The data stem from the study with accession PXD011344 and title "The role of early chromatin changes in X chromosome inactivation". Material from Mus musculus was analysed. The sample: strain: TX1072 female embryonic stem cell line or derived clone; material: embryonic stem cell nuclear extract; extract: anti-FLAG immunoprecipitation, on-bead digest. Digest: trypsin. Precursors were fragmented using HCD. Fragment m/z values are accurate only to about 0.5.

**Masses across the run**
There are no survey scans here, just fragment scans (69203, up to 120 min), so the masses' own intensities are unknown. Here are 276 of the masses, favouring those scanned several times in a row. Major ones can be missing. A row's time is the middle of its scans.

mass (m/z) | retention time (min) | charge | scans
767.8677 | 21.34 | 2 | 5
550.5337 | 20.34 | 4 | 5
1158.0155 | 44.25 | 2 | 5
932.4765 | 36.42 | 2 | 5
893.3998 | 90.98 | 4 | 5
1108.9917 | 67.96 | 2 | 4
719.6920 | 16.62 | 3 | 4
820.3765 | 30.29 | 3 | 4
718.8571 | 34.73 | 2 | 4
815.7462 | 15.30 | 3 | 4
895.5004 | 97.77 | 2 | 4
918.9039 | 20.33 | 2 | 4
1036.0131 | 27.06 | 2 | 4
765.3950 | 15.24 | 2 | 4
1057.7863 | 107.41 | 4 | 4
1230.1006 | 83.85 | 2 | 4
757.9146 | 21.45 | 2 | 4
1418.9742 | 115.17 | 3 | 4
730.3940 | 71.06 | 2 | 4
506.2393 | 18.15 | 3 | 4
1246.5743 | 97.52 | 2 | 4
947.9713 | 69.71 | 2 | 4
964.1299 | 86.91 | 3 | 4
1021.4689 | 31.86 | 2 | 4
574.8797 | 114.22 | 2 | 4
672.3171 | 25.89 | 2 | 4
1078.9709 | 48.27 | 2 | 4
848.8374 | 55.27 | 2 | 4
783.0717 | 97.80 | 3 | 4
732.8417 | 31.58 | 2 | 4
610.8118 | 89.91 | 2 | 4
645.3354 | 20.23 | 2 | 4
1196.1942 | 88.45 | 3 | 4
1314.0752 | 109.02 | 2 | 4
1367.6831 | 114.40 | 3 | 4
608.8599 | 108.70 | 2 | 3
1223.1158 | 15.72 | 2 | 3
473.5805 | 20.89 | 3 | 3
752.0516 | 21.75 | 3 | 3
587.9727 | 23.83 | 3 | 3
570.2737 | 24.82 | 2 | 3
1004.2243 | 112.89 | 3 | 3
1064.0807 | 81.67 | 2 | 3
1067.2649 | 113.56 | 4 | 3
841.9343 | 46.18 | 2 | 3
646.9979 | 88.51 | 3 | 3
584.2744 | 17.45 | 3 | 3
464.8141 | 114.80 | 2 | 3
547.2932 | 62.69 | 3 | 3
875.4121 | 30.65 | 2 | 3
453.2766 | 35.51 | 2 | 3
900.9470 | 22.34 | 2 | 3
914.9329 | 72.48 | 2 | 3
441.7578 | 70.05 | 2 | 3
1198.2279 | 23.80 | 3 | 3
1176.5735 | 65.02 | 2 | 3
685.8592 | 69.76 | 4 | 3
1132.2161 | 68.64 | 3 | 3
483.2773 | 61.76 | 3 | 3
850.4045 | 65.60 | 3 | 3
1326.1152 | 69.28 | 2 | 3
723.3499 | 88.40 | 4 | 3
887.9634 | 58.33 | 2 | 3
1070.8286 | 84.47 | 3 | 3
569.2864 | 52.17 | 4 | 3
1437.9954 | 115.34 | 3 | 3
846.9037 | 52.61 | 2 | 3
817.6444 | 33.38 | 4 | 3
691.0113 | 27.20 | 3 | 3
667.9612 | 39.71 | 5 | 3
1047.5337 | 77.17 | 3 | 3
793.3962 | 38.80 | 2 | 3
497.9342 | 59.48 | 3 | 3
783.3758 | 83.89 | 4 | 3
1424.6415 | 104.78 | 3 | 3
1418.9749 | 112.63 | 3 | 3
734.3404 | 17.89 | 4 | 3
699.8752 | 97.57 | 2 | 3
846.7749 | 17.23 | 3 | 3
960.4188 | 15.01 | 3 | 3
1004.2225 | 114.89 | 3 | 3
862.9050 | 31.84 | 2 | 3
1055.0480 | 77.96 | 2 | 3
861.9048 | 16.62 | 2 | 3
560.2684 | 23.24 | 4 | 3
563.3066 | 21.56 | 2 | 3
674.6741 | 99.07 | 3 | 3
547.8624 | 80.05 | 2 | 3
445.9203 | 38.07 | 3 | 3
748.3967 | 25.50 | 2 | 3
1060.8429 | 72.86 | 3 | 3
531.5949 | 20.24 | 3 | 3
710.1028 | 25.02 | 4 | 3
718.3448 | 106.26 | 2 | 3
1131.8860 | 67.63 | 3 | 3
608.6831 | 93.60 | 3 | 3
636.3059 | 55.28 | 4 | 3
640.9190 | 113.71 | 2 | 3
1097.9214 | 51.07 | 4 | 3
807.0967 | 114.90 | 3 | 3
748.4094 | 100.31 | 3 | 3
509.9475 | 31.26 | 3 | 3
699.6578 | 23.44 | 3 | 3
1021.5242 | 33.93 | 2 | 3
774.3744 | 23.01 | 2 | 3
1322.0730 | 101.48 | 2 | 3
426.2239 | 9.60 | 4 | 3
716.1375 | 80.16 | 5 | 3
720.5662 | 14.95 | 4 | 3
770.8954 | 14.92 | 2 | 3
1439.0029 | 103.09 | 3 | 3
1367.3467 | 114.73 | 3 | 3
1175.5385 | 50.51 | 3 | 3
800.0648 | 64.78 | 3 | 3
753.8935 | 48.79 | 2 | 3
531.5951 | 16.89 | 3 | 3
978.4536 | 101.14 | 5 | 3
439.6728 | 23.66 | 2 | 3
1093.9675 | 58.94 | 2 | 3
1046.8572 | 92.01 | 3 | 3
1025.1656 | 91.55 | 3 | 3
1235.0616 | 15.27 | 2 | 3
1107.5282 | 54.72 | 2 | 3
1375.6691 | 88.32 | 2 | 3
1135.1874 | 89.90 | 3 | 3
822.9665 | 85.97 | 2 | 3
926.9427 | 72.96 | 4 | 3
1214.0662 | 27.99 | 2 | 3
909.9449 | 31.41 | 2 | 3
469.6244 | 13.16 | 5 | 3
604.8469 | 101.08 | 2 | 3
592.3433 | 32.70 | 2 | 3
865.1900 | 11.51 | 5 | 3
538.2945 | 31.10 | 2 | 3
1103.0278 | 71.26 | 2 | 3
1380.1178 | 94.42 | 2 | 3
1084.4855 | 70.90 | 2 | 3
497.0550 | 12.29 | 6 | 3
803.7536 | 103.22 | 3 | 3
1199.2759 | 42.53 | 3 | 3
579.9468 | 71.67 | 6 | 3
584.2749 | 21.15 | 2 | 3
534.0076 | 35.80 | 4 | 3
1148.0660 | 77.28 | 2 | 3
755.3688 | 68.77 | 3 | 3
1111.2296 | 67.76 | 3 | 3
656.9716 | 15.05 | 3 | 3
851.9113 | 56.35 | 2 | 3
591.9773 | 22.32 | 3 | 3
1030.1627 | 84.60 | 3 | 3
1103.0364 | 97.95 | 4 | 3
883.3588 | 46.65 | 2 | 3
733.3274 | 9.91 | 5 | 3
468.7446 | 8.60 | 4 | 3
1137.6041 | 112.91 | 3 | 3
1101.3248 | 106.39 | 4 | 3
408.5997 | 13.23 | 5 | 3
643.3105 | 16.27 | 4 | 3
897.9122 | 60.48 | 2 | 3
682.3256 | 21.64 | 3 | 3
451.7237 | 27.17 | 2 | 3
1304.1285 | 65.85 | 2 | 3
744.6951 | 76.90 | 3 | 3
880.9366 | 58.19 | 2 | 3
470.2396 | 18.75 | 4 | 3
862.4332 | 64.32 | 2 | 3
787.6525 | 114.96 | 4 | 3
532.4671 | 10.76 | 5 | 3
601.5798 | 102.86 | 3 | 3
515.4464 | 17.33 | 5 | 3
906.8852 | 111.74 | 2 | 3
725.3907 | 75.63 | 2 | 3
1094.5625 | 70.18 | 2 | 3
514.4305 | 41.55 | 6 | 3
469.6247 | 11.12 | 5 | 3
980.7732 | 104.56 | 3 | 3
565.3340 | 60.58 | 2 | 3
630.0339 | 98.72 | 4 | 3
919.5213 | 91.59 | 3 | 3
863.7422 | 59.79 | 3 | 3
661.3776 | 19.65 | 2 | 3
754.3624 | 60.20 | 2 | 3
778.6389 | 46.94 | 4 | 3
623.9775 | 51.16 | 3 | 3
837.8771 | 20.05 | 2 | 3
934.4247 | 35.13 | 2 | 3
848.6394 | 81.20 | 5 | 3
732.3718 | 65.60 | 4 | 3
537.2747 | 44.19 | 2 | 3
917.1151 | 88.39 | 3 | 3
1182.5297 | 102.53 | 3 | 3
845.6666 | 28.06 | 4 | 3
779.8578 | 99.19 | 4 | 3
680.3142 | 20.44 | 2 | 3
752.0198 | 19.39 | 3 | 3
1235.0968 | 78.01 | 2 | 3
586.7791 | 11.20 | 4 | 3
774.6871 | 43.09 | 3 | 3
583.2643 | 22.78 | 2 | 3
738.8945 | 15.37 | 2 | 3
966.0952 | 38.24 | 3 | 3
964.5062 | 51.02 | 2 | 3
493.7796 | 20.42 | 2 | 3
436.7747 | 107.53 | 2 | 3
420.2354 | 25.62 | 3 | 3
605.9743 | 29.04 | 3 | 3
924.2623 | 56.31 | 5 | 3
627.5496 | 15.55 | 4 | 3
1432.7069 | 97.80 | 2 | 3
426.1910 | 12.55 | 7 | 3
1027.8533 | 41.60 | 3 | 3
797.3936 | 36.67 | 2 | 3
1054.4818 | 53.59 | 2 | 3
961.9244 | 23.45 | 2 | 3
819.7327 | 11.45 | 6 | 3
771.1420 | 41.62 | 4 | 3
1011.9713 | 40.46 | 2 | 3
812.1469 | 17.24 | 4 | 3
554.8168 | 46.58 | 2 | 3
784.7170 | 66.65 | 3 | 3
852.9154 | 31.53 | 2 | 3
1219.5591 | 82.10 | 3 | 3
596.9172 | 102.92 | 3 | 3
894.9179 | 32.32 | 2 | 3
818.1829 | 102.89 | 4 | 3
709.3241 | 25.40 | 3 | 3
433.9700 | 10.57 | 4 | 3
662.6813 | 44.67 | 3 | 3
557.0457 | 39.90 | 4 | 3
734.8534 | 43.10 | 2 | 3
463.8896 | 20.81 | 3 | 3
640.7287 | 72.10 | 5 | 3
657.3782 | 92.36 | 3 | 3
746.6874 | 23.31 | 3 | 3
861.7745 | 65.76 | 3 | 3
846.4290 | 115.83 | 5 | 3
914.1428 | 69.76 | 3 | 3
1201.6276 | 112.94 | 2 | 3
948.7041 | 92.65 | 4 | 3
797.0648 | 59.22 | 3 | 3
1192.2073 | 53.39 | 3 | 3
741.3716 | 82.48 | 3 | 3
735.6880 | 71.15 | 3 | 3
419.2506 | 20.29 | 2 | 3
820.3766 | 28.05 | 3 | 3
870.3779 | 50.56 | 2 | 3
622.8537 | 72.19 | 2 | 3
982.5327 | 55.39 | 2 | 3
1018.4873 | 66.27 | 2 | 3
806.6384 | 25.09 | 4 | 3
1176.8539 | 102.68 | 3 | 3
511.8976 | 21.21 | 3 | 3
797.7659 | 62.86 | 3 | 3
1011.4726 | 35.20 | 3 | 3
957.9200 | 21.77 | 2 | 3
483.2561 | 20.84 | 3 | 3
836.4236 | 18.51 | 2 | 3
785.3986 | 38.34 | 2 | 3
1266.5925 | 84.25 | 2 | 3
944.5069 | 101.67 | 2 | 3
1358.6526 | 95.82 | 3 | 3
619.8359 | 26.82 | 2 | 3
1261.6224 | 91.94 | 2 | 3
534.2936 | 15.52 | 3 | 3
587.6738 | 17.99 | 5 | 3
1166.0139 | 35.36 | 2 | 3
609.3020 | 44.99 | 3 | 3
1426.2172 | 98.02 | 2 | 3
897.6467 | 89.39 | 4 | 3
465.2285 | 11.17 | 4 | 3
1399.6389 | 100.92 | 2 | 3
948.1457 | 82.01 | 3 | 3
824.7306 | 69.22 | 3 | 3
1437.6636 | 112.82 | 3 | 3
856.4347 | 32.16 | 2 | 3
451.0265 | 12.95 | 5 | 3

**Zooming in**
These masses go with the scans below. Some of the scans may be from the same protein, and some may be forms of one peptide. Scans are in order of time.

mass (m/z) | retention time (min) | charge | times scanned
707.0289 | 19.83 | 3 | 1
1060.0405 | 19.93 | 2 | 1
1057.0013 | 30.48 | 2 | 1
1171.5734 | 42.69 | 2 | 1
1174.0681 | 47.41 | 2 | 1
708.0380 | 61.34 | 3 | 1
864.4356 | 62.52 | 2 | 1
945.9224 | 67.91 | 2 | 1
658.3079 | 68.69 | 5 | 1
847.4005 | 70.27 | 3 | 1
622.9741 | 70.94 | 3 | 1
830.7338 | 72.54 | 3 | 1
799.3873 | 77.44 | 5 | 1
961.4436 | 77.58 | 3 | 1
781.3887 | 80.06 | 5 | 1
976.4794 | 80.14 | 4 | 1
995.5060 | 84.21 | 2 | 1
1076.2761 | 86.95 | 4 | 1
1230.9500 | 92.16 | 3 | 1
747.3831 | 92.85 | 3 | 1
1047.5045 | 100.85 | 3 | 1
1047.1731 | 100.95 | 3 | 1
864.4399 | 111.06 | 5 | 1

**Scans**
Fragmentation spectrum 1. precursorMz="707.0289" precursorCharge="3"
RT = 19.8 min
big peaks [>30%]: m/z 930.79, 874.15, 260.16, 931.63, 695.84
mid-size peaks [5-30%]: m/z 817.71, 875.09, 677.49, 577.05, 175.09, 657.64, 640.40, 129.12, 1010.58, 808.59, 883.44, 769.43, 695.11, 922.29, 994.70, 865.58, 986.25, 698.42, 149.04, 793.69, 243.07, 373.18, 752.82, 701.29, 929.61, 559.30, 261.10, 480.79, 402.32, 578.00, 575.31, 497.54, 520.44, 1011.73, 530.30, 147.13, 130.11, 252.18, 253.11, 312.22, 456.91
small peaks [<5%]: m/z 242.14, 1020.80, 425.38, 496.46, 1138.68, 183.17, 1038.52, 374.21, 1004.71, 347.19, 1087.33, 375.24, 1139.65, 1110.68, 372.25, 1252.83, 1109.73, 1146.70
Sequence: MQILEDHNKQLESQLHR
ID confidence: very high, 99%
Other contenders: -
Source protein: Utrophin (Utrn, E9Q6R7)
Identified fragments: y1+ 175.09; b2-H2O+ 242.14; b2-NH3+ 243.07; b2+ 260.16; y2+ 312.22; b3+ 373.18; b3+ M+1 374.21; y3+ 425.38; y5+ 640.40; y11++ 695.84; prec-H2O+++ 701.29; y12++ 752.82; y6+ 769.43; y13-H2O++ 808.59; y13++ 817.71; y14++ 874.15; y15++ 930.79; y16++ 994.70; y8+ 1010.58; y8+ M+1 1011.73; y9+ 1138.68; y9+ M+1 1139.65; y10+ 1252.83

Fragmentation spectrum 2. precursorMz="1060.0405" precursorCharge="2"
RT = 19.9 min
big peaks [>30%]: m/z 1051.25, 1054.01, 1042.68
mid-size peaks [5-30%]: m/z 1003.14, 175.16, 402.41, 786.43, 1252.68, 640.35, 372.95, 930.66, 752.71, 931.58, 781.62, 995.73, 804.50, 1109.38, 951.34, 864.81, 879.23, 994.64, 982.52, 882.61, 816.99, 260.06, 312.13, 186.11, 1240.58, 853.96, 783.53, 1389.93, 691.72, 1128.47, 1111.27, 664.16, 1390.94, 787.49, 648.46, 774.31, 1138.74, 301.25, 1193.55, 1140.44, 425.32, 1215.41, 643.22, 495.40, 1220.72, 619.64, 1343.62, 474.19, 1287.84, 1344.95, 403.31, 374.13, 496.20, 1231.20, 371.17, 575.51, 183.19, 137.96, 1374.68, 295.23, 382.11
The same neutral mass as scan 1, in a different charge state and at about the same time. Recurring here: scan 1's y1+, y2+, y3+, y5+, y9+, y10+, y15++ and y16++.
Sequence: MQILEDHNKQLESQLHR
ID confidence: very high, 99%
Other contenders: -
Source protein: Utrophin (Utrn, E9Q6R7)
Identified fragments: y1+ 175.16; b2+ 260.06; y2-NH3+ 295.23; y2+ 312.13; y3+ 425.32; y5+ 640.35; y7+ 882.61; y15++ 930.66; y16++ 994.64; prec-H2O++ 1051.25; y9+ 1138.74; b10-NH3+ 1220.72; y10+ 1252.68

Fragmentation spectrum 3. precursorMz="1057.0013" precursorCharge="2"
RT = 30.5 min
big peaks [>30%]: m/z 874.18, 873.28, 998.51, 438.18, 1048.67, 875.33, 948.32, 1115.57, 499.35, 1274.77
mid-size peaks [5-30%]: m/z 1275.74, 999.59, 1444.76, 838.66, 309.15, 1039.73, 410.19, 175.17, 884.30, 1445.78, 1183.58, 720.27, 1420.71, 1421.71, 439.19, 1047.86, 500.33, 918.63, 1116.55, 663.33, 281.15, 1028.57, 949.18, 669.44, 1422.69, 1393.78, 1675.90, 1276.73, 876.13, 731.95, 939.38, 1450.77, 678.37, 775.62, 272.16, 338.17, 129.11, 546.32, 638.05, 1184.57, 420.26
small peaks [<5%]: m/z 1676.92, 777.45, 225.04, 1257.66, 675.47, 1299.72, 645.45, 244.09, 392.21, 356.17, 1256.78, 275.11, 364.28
Sequence: GGGHEPQGPLGQPPEEELER
ID confidence: very high, 99%
Other contenders: -
Source protein: Thyroid receptor-interacting protein 6 (Trip6, Q9Z1Y4)
Identified fragments: y1+ 175.17; a4+ 281.15; b4+ 309.15; a5+ 410.19; b5-H2O+ 420.26; b5+ 438.18; b5+ M+1 439.19; y4+ 546.32; b7-H2O+ 645.45; b7+ 663.33; y5+ 675.47; b8+ 720.27; y15++ 838.66; y8+ 998.51; y8+ M+1 999.59; y19++ 1028.57; prec-H2O++ 1047.86; b12+ 1115.57; b12+ M+1 1116.55; y10+ 1183.58; y12+ 1393.78; b15-H2O+ 1420.71; b15-H2O+ M+1 1421.71; y13+ 1450.77; y15+ 1675.90; y15+ M+1 1676.92

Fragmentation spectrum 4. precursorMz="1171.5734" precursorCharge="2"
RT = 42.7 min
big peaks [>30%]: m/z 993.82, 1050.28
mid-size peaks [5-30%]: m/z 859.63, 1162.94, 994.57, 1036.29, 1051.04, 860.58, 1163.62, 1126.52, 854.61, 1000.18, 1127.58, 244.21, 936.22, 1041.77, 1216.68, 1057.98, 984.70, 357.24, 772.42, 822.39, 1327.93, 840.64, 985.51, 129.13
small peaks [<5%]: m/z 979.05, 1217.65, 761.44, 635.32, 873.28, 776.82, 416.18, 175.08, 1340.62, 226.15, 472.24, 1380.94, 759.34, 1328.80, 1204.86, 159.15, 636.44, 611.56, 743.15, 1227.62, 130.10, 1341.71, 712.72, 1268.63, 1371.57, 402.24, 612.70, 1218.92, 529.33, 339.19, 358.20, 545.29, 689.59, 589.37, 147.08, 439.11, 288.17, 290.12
Sequence: VEDFNRHLDTLTEHYDIPK
ID confidence: very high, 99%
Other contenders: -
Source protein: Protein FAM32A (Fam32a, Q9CR80)
Identified fragments: y1-H2O+ 129.13; y2-H2O+ 226.15; y2+ 244.21; y3+ 357.24; y3+ M+1 358.20; y4+ 472.24; y5+ 635.32; b6+ 761.44; y6+ 772.42; b14++ 854.61; b15++ 936.22; b16++ 993.82; y16++ 1000.18; b17++ 1050.28; b9+ 1126.52; b9+ M+1 1127.58; y10+ 1216.68; y10+ M+1 1217.65; b10+ 1227.62; b11+ 1340.62; b11+ M+1 1341.71

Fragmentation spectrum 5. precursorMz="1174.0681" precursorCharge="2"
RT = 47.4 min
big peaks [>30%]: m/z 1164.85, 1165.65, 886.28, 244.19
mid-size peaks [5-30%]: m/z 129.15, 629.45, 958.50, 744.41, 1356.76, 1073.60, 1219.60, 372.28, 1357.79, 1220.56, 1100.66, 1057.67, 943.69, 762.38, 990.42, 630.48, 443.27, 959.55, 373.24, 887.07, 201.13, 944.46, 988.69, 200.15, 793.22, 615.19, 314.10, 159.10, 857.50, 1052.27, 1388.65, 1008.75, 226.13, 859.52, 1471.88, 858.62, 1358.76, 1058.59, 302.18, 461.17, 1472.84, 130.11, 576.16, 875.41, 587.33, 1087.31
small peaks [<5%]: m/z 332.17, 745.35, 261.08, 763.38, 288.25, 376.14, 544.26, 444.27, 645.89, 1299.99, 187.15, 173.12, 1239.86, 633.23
Sequence: unknown

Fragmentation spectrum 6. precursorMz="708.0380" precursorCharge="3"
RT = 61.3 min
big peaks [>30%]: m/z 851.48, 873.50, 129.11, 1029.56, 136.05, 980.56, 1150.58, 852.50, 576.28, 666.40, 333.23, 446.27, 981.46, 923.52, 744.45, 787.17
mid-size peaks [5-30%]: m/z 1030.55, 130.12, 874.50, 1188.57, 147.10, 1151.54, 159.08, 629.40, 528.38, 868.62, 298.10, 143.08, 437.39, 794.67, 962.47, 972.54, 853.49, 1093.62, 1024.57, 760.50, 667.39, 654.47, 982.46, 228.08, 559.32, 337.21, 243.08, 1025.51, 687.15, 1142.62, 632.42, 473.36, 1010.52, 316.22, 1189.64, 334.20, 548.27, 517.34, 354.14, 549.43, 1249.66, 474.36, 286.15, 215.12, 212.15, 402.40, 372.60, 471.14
Sequence: LKGYNPAEVGLEGQGYLWK
ID confidence: very high, 99%
Other contenders: -
Source protein: Translation initiation factor eIF2B subunit epsilon (Eif2b5, Q8CHW4)
Identified fragments: y1-H2O+ 129.11; immonium Y 136.05; y1+ 147.10; immonium W 159.08; y2-NH3+ 316.22; y2+ 333.23; b6++ 337.21; b8++ 437.39; y3+ 446.27; b5-NH3+ 559.32; b5+ or y10++ 576.28; y5+ 666.40; y5+ M+1 667.39; b7+ 744.45; y7+ 851.48; y7+ M+1 852.50; b8+ 873.50; b8+ M+1 874.50; y8-H2O+ 962.47; b9+ 972.54; y8+ 980.56; y8+ M+1 981.46; b10+ 1029.56; b10+ M+1 1030.55; y9+ 1093.62; b11+ 1142.62; y10+ 1150.58; y10+ M+1 1151.54; y11+ 1249.66

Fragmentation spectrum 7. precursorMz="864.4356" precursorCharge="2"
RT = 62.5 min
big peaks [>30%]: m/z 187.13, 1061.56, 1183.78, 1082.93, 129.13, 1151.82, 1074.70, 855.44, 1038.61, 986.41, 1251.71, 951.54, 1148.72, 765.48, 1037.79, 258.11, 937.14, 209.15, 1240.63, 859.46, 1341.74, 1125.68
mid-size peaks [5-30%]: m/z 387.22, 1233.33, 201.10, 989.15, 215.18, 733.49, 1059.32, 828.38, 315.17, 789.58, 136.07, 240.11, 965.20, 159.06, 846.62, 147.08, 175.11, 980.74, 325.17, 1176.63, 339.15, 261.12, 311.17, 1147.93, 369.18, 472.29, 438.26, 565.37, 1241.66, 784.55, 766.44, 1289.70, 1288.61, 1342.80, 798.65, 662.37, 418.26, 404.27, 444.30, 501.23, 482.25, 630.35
Sequence: LSGETDSSSVSIFTGIK
ID confidence: very high, 99%
Other contenders: -
Source protein: Alpha-catulin (Ctnnal1, O88327)
Identified fragments: y1-H2O+ 129.13; y1+ 147.08; b2+ 201.10; b3-H2O+ 240.11; b3+ 258.11; b4-H2O+ 369.18; b4+ 387.22; y4+ 418.26; y5+ 565.37; a7+ or y13-H2O++ 662.37; y7+ 765.48; y7+ M+1 766.44; prec-H2O++ 855.44; y9+ 951.54; y10+ 1038.61; y11+ 1125.68; y12+ 1240.63; y12+ M+1 1241.66; y13+ 1341.74; y13+ M+1 1342.80

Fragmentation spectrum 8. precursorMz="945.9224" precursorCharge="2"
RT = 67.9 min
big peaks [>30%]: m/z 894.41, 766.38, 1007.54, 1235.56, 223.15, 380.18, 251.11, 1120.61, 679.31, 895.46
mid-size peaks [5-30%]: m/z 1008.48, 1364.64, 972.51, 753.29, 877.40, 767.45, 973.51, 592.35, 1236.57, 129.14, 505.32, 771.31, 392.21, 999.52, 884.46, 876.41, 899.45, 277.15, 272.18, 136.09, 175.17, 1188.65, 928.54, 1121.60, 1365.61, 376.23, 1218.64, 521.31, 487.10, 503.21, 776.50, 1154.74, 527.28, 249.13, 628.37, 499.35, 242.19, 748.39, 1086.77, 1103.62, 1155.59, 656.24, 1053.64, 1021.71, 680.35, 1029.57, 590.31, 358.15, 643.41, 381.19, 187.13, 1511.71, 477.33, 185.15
Sequence: SYEFEDLLQSSSENSR
ID confidence: very high, 99%
Other contenders: -
Source protein: DENN domain-containing protein 2A (Dennd2a, Q8C4S8)
Identified fragments: immonium Y 136.09; y1+ 175.17; a2+ 223.15; b2+ 251.11; y3-H2O+ 358.15; y3+ 376.23; b3+ 380.18; b3+ M+1 381.19; a4+ 499.35; y4+ 505.32; b4+ 527.28; y5+ 592.35; a5+ 628.37; b5+ 656.24; y6+ 679.31; y6+ M+1 680.35; y7-H2O+ 748.39; b6-H2O+ 753.29; y7+ 766.38; y7+ M+1 767.45; b6+ 771.31; y8-H2O+ 876.41; y8-NH3+ 877.40; b7+ 884.46; y8+ 894.41; y8+ M+1 895.46; y9+ 1007.54; y9+ M+1 1008.48; y10-NH3+ 1103.62; y10+ 1120.61; y10+ M+1 1121.60; y11-NH3+ 1218.64; y11+ 1235.56; y11+ M+1 1236.57; y12+ 1364.64; y12+ M+1 1365.61; y13+ 1511.71

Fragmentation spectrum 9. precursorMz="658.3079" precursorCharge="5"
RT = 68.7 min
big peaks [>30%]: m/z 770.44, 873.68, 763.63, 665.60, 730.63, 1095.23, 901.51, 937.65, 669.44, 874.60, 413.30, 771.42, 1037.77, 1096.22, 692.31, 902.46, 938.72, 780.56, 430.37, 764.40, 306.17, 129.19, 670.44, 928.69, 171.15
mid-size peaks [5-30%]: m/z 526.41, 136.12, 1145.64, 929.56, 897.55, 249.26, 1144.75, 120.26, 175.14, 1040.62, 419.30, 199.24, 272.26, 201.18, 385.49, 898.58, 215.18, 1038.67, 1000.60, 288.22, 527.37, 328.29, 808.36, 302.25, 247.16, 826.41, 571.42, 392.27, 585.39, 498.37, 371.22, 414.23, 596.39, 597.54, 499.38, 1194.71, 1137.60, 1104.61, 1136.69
Sequence: RQQLEDMVVDSLQWDDHREETEELMR
ID confidence: very high, 99%
Other contenders: -
Source protein: Utrophin (Utrn, E9Q6R7)
Identified fragments: a1+ 129.19; y1+ 175.14; y2-H2O+ 288.22; y2+ 306.17; b5++ 328.29; b3+ 413.30; b3+ M+1 414.23; y3+ 419.30; a4+ 498.37; b4+ 526.41; y10++ 665.60; y16+++ 692.31; y17+++ 730.63; b6+ 770.44; b6+ M+1 771.42; y12++ 780.56; y13++ 873.68; b7+ 901.51; b7+ M+1 902.46; y14++ 937.65; b8+ 1000.60; y16++ 1037.77; y17++ 1095.23; y18++ 1144.75

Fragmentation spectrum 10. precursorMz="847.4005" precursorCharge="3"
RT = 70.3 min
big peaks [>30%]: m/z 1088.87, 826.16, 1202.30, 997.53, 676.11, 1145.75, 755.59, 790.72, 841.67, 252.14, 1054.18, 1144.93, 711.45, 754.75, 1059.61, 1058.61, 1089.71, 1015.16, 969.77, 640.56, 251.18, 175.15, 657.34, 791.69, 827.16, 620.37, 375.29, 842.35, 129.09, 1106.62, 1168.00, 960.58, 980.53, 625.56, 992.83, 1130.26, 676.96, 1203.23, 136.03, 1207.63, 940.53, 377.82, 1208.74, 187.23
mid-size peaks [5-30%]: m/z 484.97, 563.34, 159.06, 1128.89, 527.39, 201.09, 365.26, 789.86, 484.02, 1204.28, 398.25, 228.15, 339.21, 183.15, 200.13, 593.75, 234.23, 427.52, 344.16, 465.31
Sequence: HNIFQNDEFDVFSRDSVDLSR
ID confidence: very high, 99%
Other contenders: -
Source protein: Activating signal cointegrator 1 complex subunit 2 (Ascc2, Q91WR3)
Identified fragments: y1+ 175.15; b3++ 183.15; b2-H2O+ 234.23; b2+ 252.14; b3+ 365.26; y3+ 375.29; b5+ 640.56; b20+++ 789.86; prec-H2O+++ 841.67; y17++ 1015.16; y18++ 1088.87; y20++ 1202.30

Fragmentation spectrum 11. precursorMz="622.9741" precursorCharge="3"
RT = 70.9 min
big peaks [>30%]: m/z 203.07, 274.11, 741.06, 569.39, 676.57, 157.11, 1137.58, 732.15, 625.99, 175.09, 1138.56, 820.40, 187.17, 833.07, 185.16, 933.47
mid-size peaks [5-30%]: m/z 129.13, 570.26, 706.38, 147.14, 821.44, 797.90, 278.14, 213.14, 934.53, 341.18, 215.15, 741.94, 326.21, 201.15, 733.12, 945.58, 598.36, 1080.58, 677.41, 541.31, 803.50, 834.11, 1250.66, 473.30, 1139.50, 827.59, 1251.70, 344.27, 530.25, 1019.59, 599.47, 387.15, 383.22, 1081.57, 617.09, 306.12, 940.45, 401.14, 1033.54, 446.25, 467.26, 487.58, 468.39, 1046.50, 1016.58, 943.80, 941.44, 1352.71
Sequence: SDALETLGFLNHYQMK
ID confidence: very high, 99%
Other contenders: -
Source protein: Heterogeneous nuclear ribonucleoprotein L (Hnrnpl, Q8R081)
Identified fragments: y1-H2O+ 129.13; y1+ 147.14; a2+ 175.09; b2+ 203.07; b3+ 274.11; y2+ 278.14; b4+ 387.15; y7++ 467.26; y4+ or y9++ 569.39; y10++ 625.99; y11++ 676.57; y5+ 706.38; y12++ 741.06; y13++ 797.90; y6+ 820.40; y6+ M+1 821.44; y14++ 833.07; y7+ 933.47; y8+ 1080.58; y8+ M+1 1081.57; y9+ 1137.58; y9+ M+1 1138.56; y10+ 1250.66; y10+ M+1 1251.70

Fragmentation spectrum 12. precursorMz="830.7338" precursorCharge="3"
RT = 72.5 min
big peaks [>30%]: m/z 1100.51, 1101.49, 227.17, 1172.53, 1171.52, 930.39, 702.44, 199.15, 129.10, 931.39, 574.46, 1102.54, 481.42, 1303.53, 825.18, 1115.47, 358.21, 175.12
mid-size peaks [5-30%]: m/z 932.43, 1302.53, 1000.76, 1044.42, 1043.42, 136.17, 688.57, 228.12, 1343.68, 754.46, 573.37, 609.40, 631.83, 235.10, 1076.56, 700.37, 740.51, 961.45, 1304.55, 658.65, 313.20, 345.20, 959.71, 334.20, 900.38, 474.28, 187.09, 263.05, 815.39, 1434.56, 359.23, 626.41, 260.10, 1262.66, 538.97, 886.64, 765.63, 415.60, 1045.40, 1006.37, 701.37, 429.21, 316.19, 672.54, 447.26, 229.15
Sequence: LRDLQGAMDDLDADMKEVEAVR
ID confidence: very high, 98%
Other contenders: -
Source protein: Utrophin (Utrn, E9Q6R7)
Identified fragments: y1+ 175.12; y3+ 345.20; y4+ 474.28; y8++ or b4-NH3+ 481.42; y9++ 538.97; y5+ 573.37; y10++ 574.46; b5-NH3+ 609.40; b5+ 626.41; y11++ 631.83; b12++ 672.54; y12++ 688.57; y6+ 702.44; b7+ 754.46; b14++ 765.63; prec-H2O+++ 825.18; b17++ 959.71; y8+ 961.45; y9+ 1076.56; b10+ 1115.47; y11+ 1262.66; b12+ 1343.68

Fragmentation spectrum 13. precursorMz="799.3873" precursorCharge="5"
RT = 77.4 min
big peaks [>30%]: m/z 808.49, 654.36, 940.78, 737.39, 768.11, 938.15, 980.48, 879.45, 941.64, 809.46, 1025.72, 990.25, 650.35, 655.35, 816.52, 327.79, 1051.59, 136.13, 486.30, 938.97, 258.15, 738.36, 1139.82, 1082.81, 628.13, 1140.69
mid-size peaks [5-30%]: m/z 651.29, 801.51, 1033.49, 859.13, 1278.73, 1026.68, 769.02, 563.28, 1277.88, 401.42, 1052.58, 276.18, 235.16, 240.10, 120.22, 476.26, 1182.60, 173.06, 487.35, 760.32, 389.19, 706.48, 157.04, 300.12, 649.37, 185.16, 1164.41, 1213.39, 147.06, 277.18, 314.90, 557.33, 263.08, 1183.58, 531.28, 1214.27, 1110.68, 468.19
Sequence: unassigned

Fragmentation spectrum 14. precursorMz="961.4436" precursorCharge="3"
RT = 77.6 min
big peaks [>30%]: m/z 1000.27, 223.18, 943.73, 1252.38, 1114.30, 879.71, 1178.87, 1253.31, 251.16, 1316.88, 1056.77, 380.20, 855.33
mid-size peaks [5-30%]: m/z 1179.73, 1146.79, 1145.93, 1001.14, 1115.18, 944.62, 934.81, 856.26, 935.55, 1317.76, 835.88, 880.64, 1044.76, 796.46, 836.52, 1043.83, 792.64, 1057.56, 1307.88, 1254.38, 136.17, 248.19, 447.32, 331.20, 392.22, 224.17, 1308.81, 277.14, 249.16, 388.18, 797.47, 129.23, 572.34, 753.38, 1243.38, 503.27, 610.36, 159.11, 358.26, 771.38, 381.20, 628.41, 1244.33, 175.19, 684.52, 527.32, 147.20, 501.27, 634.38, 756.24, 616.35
Relative to scan 8, this peptide measures about 991.48 Da heavier. The peaks in common include that scan's b2+, b3+, b4+ and b6+.
Sequence: SYEFEDLLQSSSENSRVDWYAQTK
ID confidence: very high, 99%
Other contenders: -
Source protein: DENN domain-containing protein 2A (Dennd2a, Q8C4S8)
Identified fragments: y1-H2O+ 129.23; immonium Y 136.17; y1+ 147.20; immonium W 159.11; a2+ 223.18; y2+ 248.19; b2+ 251.16; y3-H2O+ 358.26; b3+ 380.20; b3+ M+1 381.20; y4+ 447.32; b4+ 527.32; y5+ 610.36; a5+ 628.41; y11++ 684.52; b6-H2O+ 753.38; b6+ 771.38; y13++ 792.64; y6+ 796.46; y6+ M+1 797.47; y14++ 835.88; y15++ 879.71; y16++ 943.73; y17++ 1000.27; b18++ 1043.83; y18++ 1056.77; y19++ 1114.30; y20++ 1178.87; y21++ 1252.38; y22-H2O++ 1307.88; y22++ 1316.88

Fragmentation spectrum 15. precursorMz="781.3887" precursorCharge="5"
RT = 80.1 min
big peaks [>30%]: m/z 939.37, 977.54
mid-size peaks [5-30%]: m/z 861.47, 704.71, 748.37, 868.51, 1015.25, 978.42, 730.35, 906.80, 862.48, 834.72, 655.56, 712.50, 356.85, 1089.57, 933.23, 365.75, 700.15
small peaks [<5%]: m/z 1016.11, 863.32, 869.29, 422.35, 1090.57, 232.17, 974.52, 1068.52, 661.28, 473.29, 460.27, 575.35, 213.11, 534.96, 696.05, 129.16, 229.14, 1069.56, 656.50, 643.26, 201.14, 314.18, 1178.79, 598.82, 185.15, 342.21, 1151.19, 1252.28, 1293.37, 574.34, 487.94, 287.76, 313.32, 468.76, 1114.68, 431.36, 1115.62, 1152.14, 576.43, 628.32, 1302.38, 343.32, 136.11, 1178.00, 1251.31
Sequence: RGSGDTSSLIDPDTSLSELRDIYDLKDQIHDVEGR
ID confidence: very high, 99%
Other contenders: -
Source protein: Leucine-rich repeat flightless-interacting protein 2 (Lrrfip2, A0A668KLE1)
Identified fragments: a1+ 129.16; immonium Y 136.11; y2+ 232.17; y6++ 356.85; y4+ 460.27; b5+ 473.29; y9++ 534.96; b6+ 574.34; y5+ 575.35; y5+ M+1 576.43; y10++ 598.82; b7-H2O+ 643.26; y11++ 655.56; b7+ 661.28; y6+ 712.50; b8-H2O+ 730.35; b8+ 748.37; y21+++ 834.72; b9+ 861.47; b9+ M+1 862.48; y22+++ 868.51; y23+++ 906.80; b10+ 974.52; y25+++ 977.54; y26+++ 1015.25; y9+ 1068.52; y9+ M+1 1069.56; b11+ 1089.57; b11+ M+1 1090.57

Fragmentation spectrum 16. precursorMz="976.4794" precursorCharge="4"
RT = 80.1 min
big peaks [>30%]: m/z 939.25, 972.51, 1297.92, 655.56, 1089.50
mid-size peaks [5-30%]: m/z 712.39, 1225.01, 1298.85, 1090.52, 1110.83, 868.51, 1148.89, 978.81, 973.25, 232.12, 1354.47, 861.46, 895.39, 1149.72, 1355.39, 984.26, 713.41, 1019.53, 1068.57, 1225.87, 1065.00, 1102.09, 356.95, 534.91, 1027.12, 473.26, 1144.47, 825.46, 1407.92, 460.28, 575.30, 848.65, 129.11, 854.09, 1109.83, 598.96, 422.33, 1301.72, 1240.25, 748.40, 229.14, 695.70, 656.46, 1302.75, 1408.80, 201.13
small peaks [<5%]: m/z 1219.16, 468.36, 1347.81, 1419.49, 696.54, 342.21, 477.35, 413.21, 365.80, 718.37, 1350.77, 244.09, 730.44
The same neutral mass as scan 15, in a different charge state and at about the same time. Recurring here: that scan's y5+, y6+, y6++, y9+, y9++, y10++, y11++ and y22+++.
Sequence: RGSGDTSSLIDPDTSLSELRDIYDLKDQIHDVEGR
ID confidence: very high, 99%
Other contenders: -
Source protein: Leucine-rich repeat flightless-interacting protein 2 (Lrrfip2, A0A668KLE1)
Identified fragments: a1+ 129.11; y2+ 232.12; y6++ 356.95; y7++ 413.21; y4+ 460.28; b5+ 473.26; y8++ 477.35; y9++ 534.91; y5+ 575.30; y10++ 598.96; y11++ 655.56; y17+++ 695.70; y6+ 712.39; y6+ M+1 713.41; b8-H2O+ 730.44; b8+ 748.40; y7+ 825.46; b9+ 861.46; y22+++ 868.51; y24+++ 939.25; b27+++ 984.26; b28+++ 1027.12; y9+ 1068.57; b11+ 1089.50; b11+ M+1 1090.52; b21++ 1102.09; y29+++ 1110.83; y30+++ 1144.47; b31+++ 1148.89; b23++ 1240.25; b24++ 1297.92; b25++ 1354.47; y24++ 1407.92

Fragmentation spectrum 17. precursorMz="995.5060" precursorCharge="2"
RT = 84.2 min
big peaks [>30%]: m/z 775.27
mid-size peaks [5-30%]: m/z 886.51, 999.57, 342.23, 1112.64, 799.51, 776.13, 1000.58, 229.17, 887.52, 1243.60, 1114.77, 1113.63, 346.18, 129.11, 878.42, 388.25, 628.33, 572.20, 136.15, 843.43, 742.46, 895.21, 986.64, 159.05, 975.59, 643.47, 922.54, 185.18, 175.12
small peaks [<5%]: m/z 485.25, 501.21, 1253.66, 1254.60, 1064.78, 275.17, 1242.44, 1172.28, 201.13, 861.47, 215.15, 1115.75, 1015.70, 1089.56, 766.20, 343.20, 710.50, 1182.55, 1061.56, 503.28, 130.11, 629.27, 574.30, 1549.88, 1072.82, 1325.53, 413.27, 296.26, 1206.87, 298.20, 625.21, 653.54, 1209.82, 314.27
Sequence: VDMLSSNMIISGPAADLGAK
ID confidence: very high, 99%
Other contenders: -
Source protein: DENN domain-containing protein 2A (Dennd2a, Q8C4S8)
Identified fragments: y1-H2O+ 129.11; y2-NH3+ 201.13; b2+ 215.15; y3+ 275.17; b3+ 346.18; y4+ 388.25; y5-H2O+ 485.25; y5+ 503.28; y6+ 574.30; y7-NH3+ 628.33; y8+ 742.46; y9+ 799.51; b8-NH3+ 861.47; b8+ 878.42; y10+ 886.51; y10+ M+1 887.52; prec-H2O++ 986.64; y11+ 999.57; y11+ M+1 1000.58; y12+ 1112.64; y12+ M+1 1113.63; y13+ 1243.60

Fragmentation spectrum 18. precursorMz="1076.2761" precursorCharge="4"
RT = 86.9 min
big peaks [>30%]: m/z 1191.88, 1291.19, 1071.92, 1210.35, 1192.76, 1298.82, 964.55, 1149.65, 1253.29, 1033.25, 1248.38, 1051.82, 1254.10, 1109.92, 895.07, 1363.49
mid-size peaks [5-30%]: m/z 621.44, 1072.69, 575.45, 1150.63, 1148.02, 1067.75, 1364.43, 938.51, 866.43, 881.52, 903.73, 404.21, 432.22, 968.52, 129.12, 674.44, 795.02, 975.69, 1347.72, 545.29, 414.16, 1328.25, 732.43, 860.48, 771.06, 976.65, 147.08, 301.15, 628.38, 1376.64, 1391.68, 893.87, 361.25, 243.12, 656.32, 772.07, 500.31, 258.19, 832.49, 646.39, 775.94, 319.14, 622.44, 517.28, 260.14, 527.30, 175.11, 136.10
Sequence: SSSGLLEWDSKSDALETLGFLNHYQMKNPNGPYPYTLK at M+1
ID confidence: moderate, 65%
Other contenders: SSSGLLEWDSKSDALETLGFLNHYQ(+0.98)MKNPNGPYPYTLK, very low, 10%; SSSGLLEWDSKSDALETLGFLN(+0.98)HYQMKNPNGPYPYTLK, very low, 5%
Source protein: Heterogeneous nuclear ribonucleoprotein L (Hnrnpl, Q8R081)
Identified fragments under the best match: y1-H2O+ 129.12; immonium Y 136.10; y1+ or a2+ 147.08; b2+ 175.11; y2-NH3+ 243.12; y2+ 260.14; b4-H2O+ 301.15; b4+ 319.14; y3+ 361.25; a5+ 404.21; b5-H2O+ 414.16; b5+ 432.22; b6+ 545.29; y10++ 575.45; y5+ 621.44; y5+ M+1 622.44; a7+ 646.39; b7-H2O+ 656.32; b7+ 674.44; b14++ 732.43; y19+++ 775.94; y20+++ 795.02; a8+ or y21+++ 832.49; b8+ 860.48; y22+++ 866.43; y7+ 881.52; y8+ 938.51; y17++ 1033.25; b28+++ 1051.82; prec-H2O++++ 1071.92; y29+++ 1109.92; y30+++ 1148.02; y10+ 1149.65; y10+ M+1 1150.63; y20++ 1191.88; y31+++ 1210.35; y21++ 1248.38; y32+++ 1253.29; y22++ 1298.82; y35+++ 1347.72; y23++ 1363.49; y36+++ 1376.64; y12+ 1391.68

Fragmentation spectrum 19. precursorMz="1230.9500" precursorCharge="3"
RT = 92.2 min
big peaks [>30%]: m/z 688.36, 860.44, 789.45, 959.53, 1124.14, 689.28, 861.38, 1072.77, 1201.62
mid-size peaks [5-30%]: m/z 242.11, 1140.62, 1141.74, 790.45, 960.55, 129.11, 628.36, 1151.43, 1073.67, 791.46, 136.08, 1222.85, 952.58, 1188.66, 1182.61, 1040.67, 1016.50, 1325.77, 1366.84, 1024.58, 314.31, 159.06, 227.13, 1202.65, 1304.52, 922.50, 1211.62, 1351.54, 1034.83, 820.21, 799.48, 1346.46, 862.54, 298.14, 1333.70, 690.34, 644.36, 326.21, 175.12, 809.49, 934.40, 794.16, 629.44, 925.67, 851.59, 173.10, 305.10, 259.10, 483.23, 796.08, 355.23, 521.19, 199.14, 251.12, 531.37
Sequence: IQLKPEQFSSYLTSPEVGFSSYELVATPNNTSR at M+1
ID confidence: high, 85%
Other contenders: -
Source protein: 7SK snRNA methylphosphate capping enzyme (Mepce, Q8K3A9)
Identified fragments: immonium Y 136.08; y1+ 175.12; b2+ or b4++ 242.11; b3+ 355.23; b4+ 483.23; y6+ 688.36; y6+ M+1 689.28; y7+ 789.45; y7+ M+1 790.45; a7+ 809.49; y8+ 860.44; y8+ M+1 861.38; y9+ 959.53; y9+ M+1 960.55; y19++ 1034.83; y10+ 1072.77; y10+ M+1 1073.67; b10-H2O+ 1140.62; y11+ 1201.62; y11+ M+1 1202.65

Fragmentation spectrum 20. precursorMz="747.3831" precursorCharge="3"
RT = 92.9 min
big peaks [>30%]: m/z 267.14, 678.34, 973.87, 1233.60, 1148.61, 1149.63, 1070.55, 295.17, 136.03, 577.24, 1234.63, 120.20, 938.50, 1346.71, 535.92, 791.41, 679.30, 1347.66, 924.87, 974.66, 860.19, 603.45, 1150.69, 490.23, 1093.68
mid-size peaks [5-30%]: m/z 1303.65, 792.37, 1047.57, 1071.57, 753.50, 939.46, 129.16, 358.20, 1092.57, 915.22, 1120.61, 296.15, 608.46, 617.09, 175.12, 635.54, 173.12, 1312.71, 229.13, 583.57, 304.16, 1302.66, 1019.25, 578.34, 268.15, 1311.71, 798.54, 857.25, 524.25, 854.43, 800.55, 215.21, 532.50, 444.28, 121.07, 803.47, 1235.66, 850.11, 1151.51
Sequence: FFVEIVGHYPLFLTSGEER
ID confidence: very high, 99%
Other contenders: -
Source protein: DENN domain-containing protein 2A (Dennd2a, Q8C4S8)
Identified fragments: immonium F 120.20; immonium Y 136.03; y1+ 175.12; a2+ 267.14; b2+ 295.17; y2+ 304.16; y4+ 490.23; y14+++ 535.92; y5+ 577.24; y5+ M+1 578.34; y6+ 678.34; y6+ M+1 679.30; y13++ 753.50; y7+ 791.41; y16-H2O++ 915.22; y8+ 938.50; y8+ M+1 939.46; y17++ 973.87; b9+ 1092.57; y10+ 1148.61; b11+ 1302.66; y11+ 1311.71

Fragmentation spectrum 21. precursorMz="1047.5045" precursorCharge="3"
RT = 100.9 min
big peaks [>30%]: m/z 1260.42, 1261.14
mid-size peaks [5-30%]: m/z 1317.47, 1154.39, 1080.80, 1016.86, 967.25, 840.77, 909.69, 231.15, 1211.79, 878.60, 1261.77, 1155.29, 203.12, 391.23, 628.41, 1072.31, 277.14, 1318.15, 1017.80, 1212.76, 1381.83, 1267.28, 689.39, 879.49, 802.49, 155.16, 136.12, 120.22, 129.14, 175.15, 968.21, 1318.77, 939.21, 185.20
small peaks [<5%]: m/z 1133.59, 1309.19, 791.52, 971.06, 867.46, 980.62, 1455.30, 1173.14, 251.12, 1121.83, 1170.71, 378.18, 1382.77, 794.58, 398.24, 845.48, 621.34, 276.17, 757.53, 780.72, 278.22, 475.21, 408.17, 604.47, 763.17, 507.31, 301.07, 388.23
Sequence: VMFENPDFQVDEESEEFRLLN(+0.98)PLVSR
ID confidence: moderate, 75%
Other contenders: VMFENPDFQ(+0.98)VDEESEEFRLLNPLVSR, very low, 5%; VMFENPDFQVDEESEEFRLLNPLVSR at M+1, very low, 5%
Source protein: Nucleolar protein 10 (Nol10, Q5RJG1)
Identified fragments under the best match: immonium F 120.22; y1+ 175.15; a2+ 203.12; b2+ 231.15; b3+ 378.18; b4+ 507.31; b5+ 621.34; y21+++ 840.77; y14++ 845.48; y15++ 909.69; y16++ 967.25; y17++ 1016.86; y18-H2O++ 1072.31; y18++ 1080.80; y19++ 1154.39; y20++ 1211.79; y21++ 1260.42; y22++ 1317.47

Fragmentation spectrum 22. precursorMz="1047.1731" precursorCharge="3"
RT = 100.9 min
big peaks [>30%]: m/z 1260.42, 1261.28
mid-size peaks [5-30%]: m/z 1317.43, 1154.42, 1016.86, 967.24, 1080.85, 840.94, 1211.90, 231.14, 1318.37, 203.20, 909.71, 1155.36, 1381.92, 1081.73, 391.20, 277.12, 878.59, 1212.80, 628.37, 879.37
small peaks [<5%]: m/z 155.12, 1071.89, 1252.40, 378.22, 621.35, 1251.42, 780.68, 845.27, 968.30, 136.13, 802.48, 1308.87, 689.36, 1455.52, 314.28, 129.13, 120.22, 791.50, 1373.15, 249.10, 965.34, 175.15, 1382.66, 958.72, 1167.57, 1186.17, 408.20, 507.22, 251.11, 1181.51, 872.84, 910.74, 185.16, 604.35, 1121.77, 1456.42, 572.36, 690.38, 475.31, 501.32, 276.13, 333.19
Sequence: VMFENPDFQVDEESEEFRLLNPLVSR
ID confidence: very high, 99%
Other contenders: -
Source protein: Nucleolar protein 10 (Nol10, Q5RJG1)
Identified fragments: immonium F 120.22; y1+ 175.15; a2+ 203.20; b2+ 231.14; b3+ 378.22; b4+ 507.22; b5+ 621.35; y15++ 909.71; y16++ 967.24; y17++ 1016.86; y18++ 1080.85; y19++ 1154.42; y20++ 1211.90; y21++ 1260.42; y22++ 1317.43

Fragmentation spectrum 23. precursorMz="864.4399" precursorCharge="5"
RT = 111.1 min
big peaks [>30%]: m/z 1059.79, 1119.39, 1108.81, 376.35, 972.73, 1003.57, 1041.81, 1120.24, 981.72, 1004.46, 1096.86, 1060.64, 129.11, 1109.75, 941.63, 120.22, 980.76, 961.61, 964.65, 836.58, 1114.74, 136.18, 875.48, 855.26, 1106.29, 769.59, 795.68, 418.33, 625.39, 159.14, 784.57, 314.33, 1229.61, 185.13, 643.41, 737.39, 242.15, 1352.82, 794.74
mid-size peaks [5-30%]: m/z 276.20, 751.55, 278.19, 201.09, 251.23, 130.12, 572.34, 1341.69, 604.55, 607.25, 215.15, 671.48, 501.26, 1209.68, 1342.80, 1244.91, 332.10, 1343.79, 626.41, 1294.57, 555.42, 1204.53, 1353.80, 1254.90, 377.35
Sequence: HISGTEPLEITCIHAEETFQVTGQQ(+0.98)IISAAETLTLHPSSK
ID confidence: very low, 30%
Other contenders: HISGTEPLEITCIHAEETFQVTGQQIISAAETLTLHPSSK at M+1, very low, 30%; HISGTEPLEITCIHAEETFQVTGQ(+0.98)QIISAAETLTLHPSSK, very low, 25%
Source protein: Alpha-catulin (Ctnnal1, O88327)
Identified fragments under the best match: immonium F 120.22; y1-H2O+ 129.11; b2+ 251.23; y5++ 278.19; y4+ 418.33; y5+ 555.42; b6-H2O+ 607.25; b6+ 625.39; b6+ M+1 626.41; y13++ 671.48; y7-H2O+ 751.55; y7+ 769.59; y15++ 784.57; y18++ 941.63; b9+ 964.65; b18++ 981.72; y20++ 1041.81; b20++ or y31+++ 1119.39; y23++ 1229.61; y12+ 1254.90; y24++ 1294.57; y13+ 1341.69; y13+ M+1 1342.80

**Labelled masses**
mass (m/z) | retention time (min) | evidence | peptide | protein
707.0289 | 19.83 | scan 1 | MQILEDHNKQLESQLHR | Utrn
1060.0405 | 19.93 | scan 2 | MQILEDHNKQLESQLHR | Utrn
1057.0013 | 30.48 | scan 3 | GGGHEPQGPLGQPPEEELER | Trip6
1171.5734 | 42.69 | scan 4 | VEDFNRHLDTLTEHYDIPK | Fam32a
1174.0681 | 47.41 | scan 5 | unknown | -
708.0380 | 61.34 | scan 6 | LKGYNPAEVGLEGQGYLWK | Eif2b5
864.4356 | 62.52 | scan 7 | LSGETDSSSVSIFTGIK | Ctnnal1
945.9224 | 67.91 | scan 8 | SYEFEDLLQSSSENSR | Dennd2a
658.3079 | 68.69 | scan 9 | RQQLEDMVVDSLQWDDHREETEELMR | Utrn
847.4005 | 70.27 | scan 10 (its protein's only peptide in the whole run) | HNIFQNDEFDVFSRDSVDLSR | Ascc2 (rests on one peptide)
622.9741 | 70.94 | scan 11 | SDALETLGFLNHYQMK | Hnrnpl
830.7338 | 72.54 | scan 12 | LRDLQGAMDDLDADMKEVEAVR | Utrn
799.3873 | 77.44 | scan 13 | unknown | -
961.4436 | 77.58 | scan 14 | SYEFEDLLQSSSENSRVDWYAQTK | Dennd2a
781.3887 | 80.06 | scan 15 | RGSGDTSSLIDPDTSLSELRDIYDLKDQIHDVEGR | Lrrfip2
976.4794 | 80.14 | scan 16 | RGSGDTSSLIDPDTSLSELRDIYDLKDQIHDVEGR | Lrrfip2
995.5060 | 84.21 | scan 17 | VDMLSSNMIISGPAADLGAK | Dennd2a
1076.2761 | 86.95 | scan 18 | SSSGLLEWDSKSDALETLGFLNHYQMKNPNGPYPYTLK at M+1 (modification uncertain) | Hnrnpl
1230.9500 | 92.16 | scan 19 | IQLKPEQFSSYLTSPEVGFSSYELVATPNNTSR at M+1 | Mepce
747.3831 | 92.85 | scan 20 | FFVEIVGHYPLFLTSGEER | Dennd2a
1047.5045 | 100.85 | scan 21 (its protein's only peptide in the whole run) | VMFENPDFQVDEESEEFRLLN(+0.98)PLVSR (modification uncertain) | Nol10 (rests on one peptide)
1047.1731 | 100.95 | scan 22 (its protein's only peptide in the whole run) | VMFENPDFQVDEESEEFRLLNPLVSR | Nol10 (rests on one peptide)
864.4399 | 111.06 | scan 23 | HISGTEPLEITCIHAEETFQVTGQQ(+0.98)IISAAETLTLHPSSK (modification uncertain) | Ctnnal1

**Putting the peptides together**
- Scans 1, 2, 9 and 12: 3 peptides of Utrophin (Utrn, E9Q6R7). These scans cover residues 2326-2351, 2691-2712 and 3330-3346 of its 3430 residues.
- Scans 7 and 23: 2 peptides of Alpha-catulin (Ctnnal1, O88327). These scans cover residues 280-296 and 455-494 of its 731 residues.
- Scans 8, 14, 17 and 20: 4 peptides of DENN domain-containing protein 2A (Dennd2a, Q8C4S8). These scans cover residues 6-25, 327-350 and 899-917 of its 1000 residues.
- Scans 11 and 18: 2 peptides of Heterogeneous nuclear ribonucleoprotein L (Hnrnpl, Q8R081). These scans cover residues 539-576 of its 586 residues.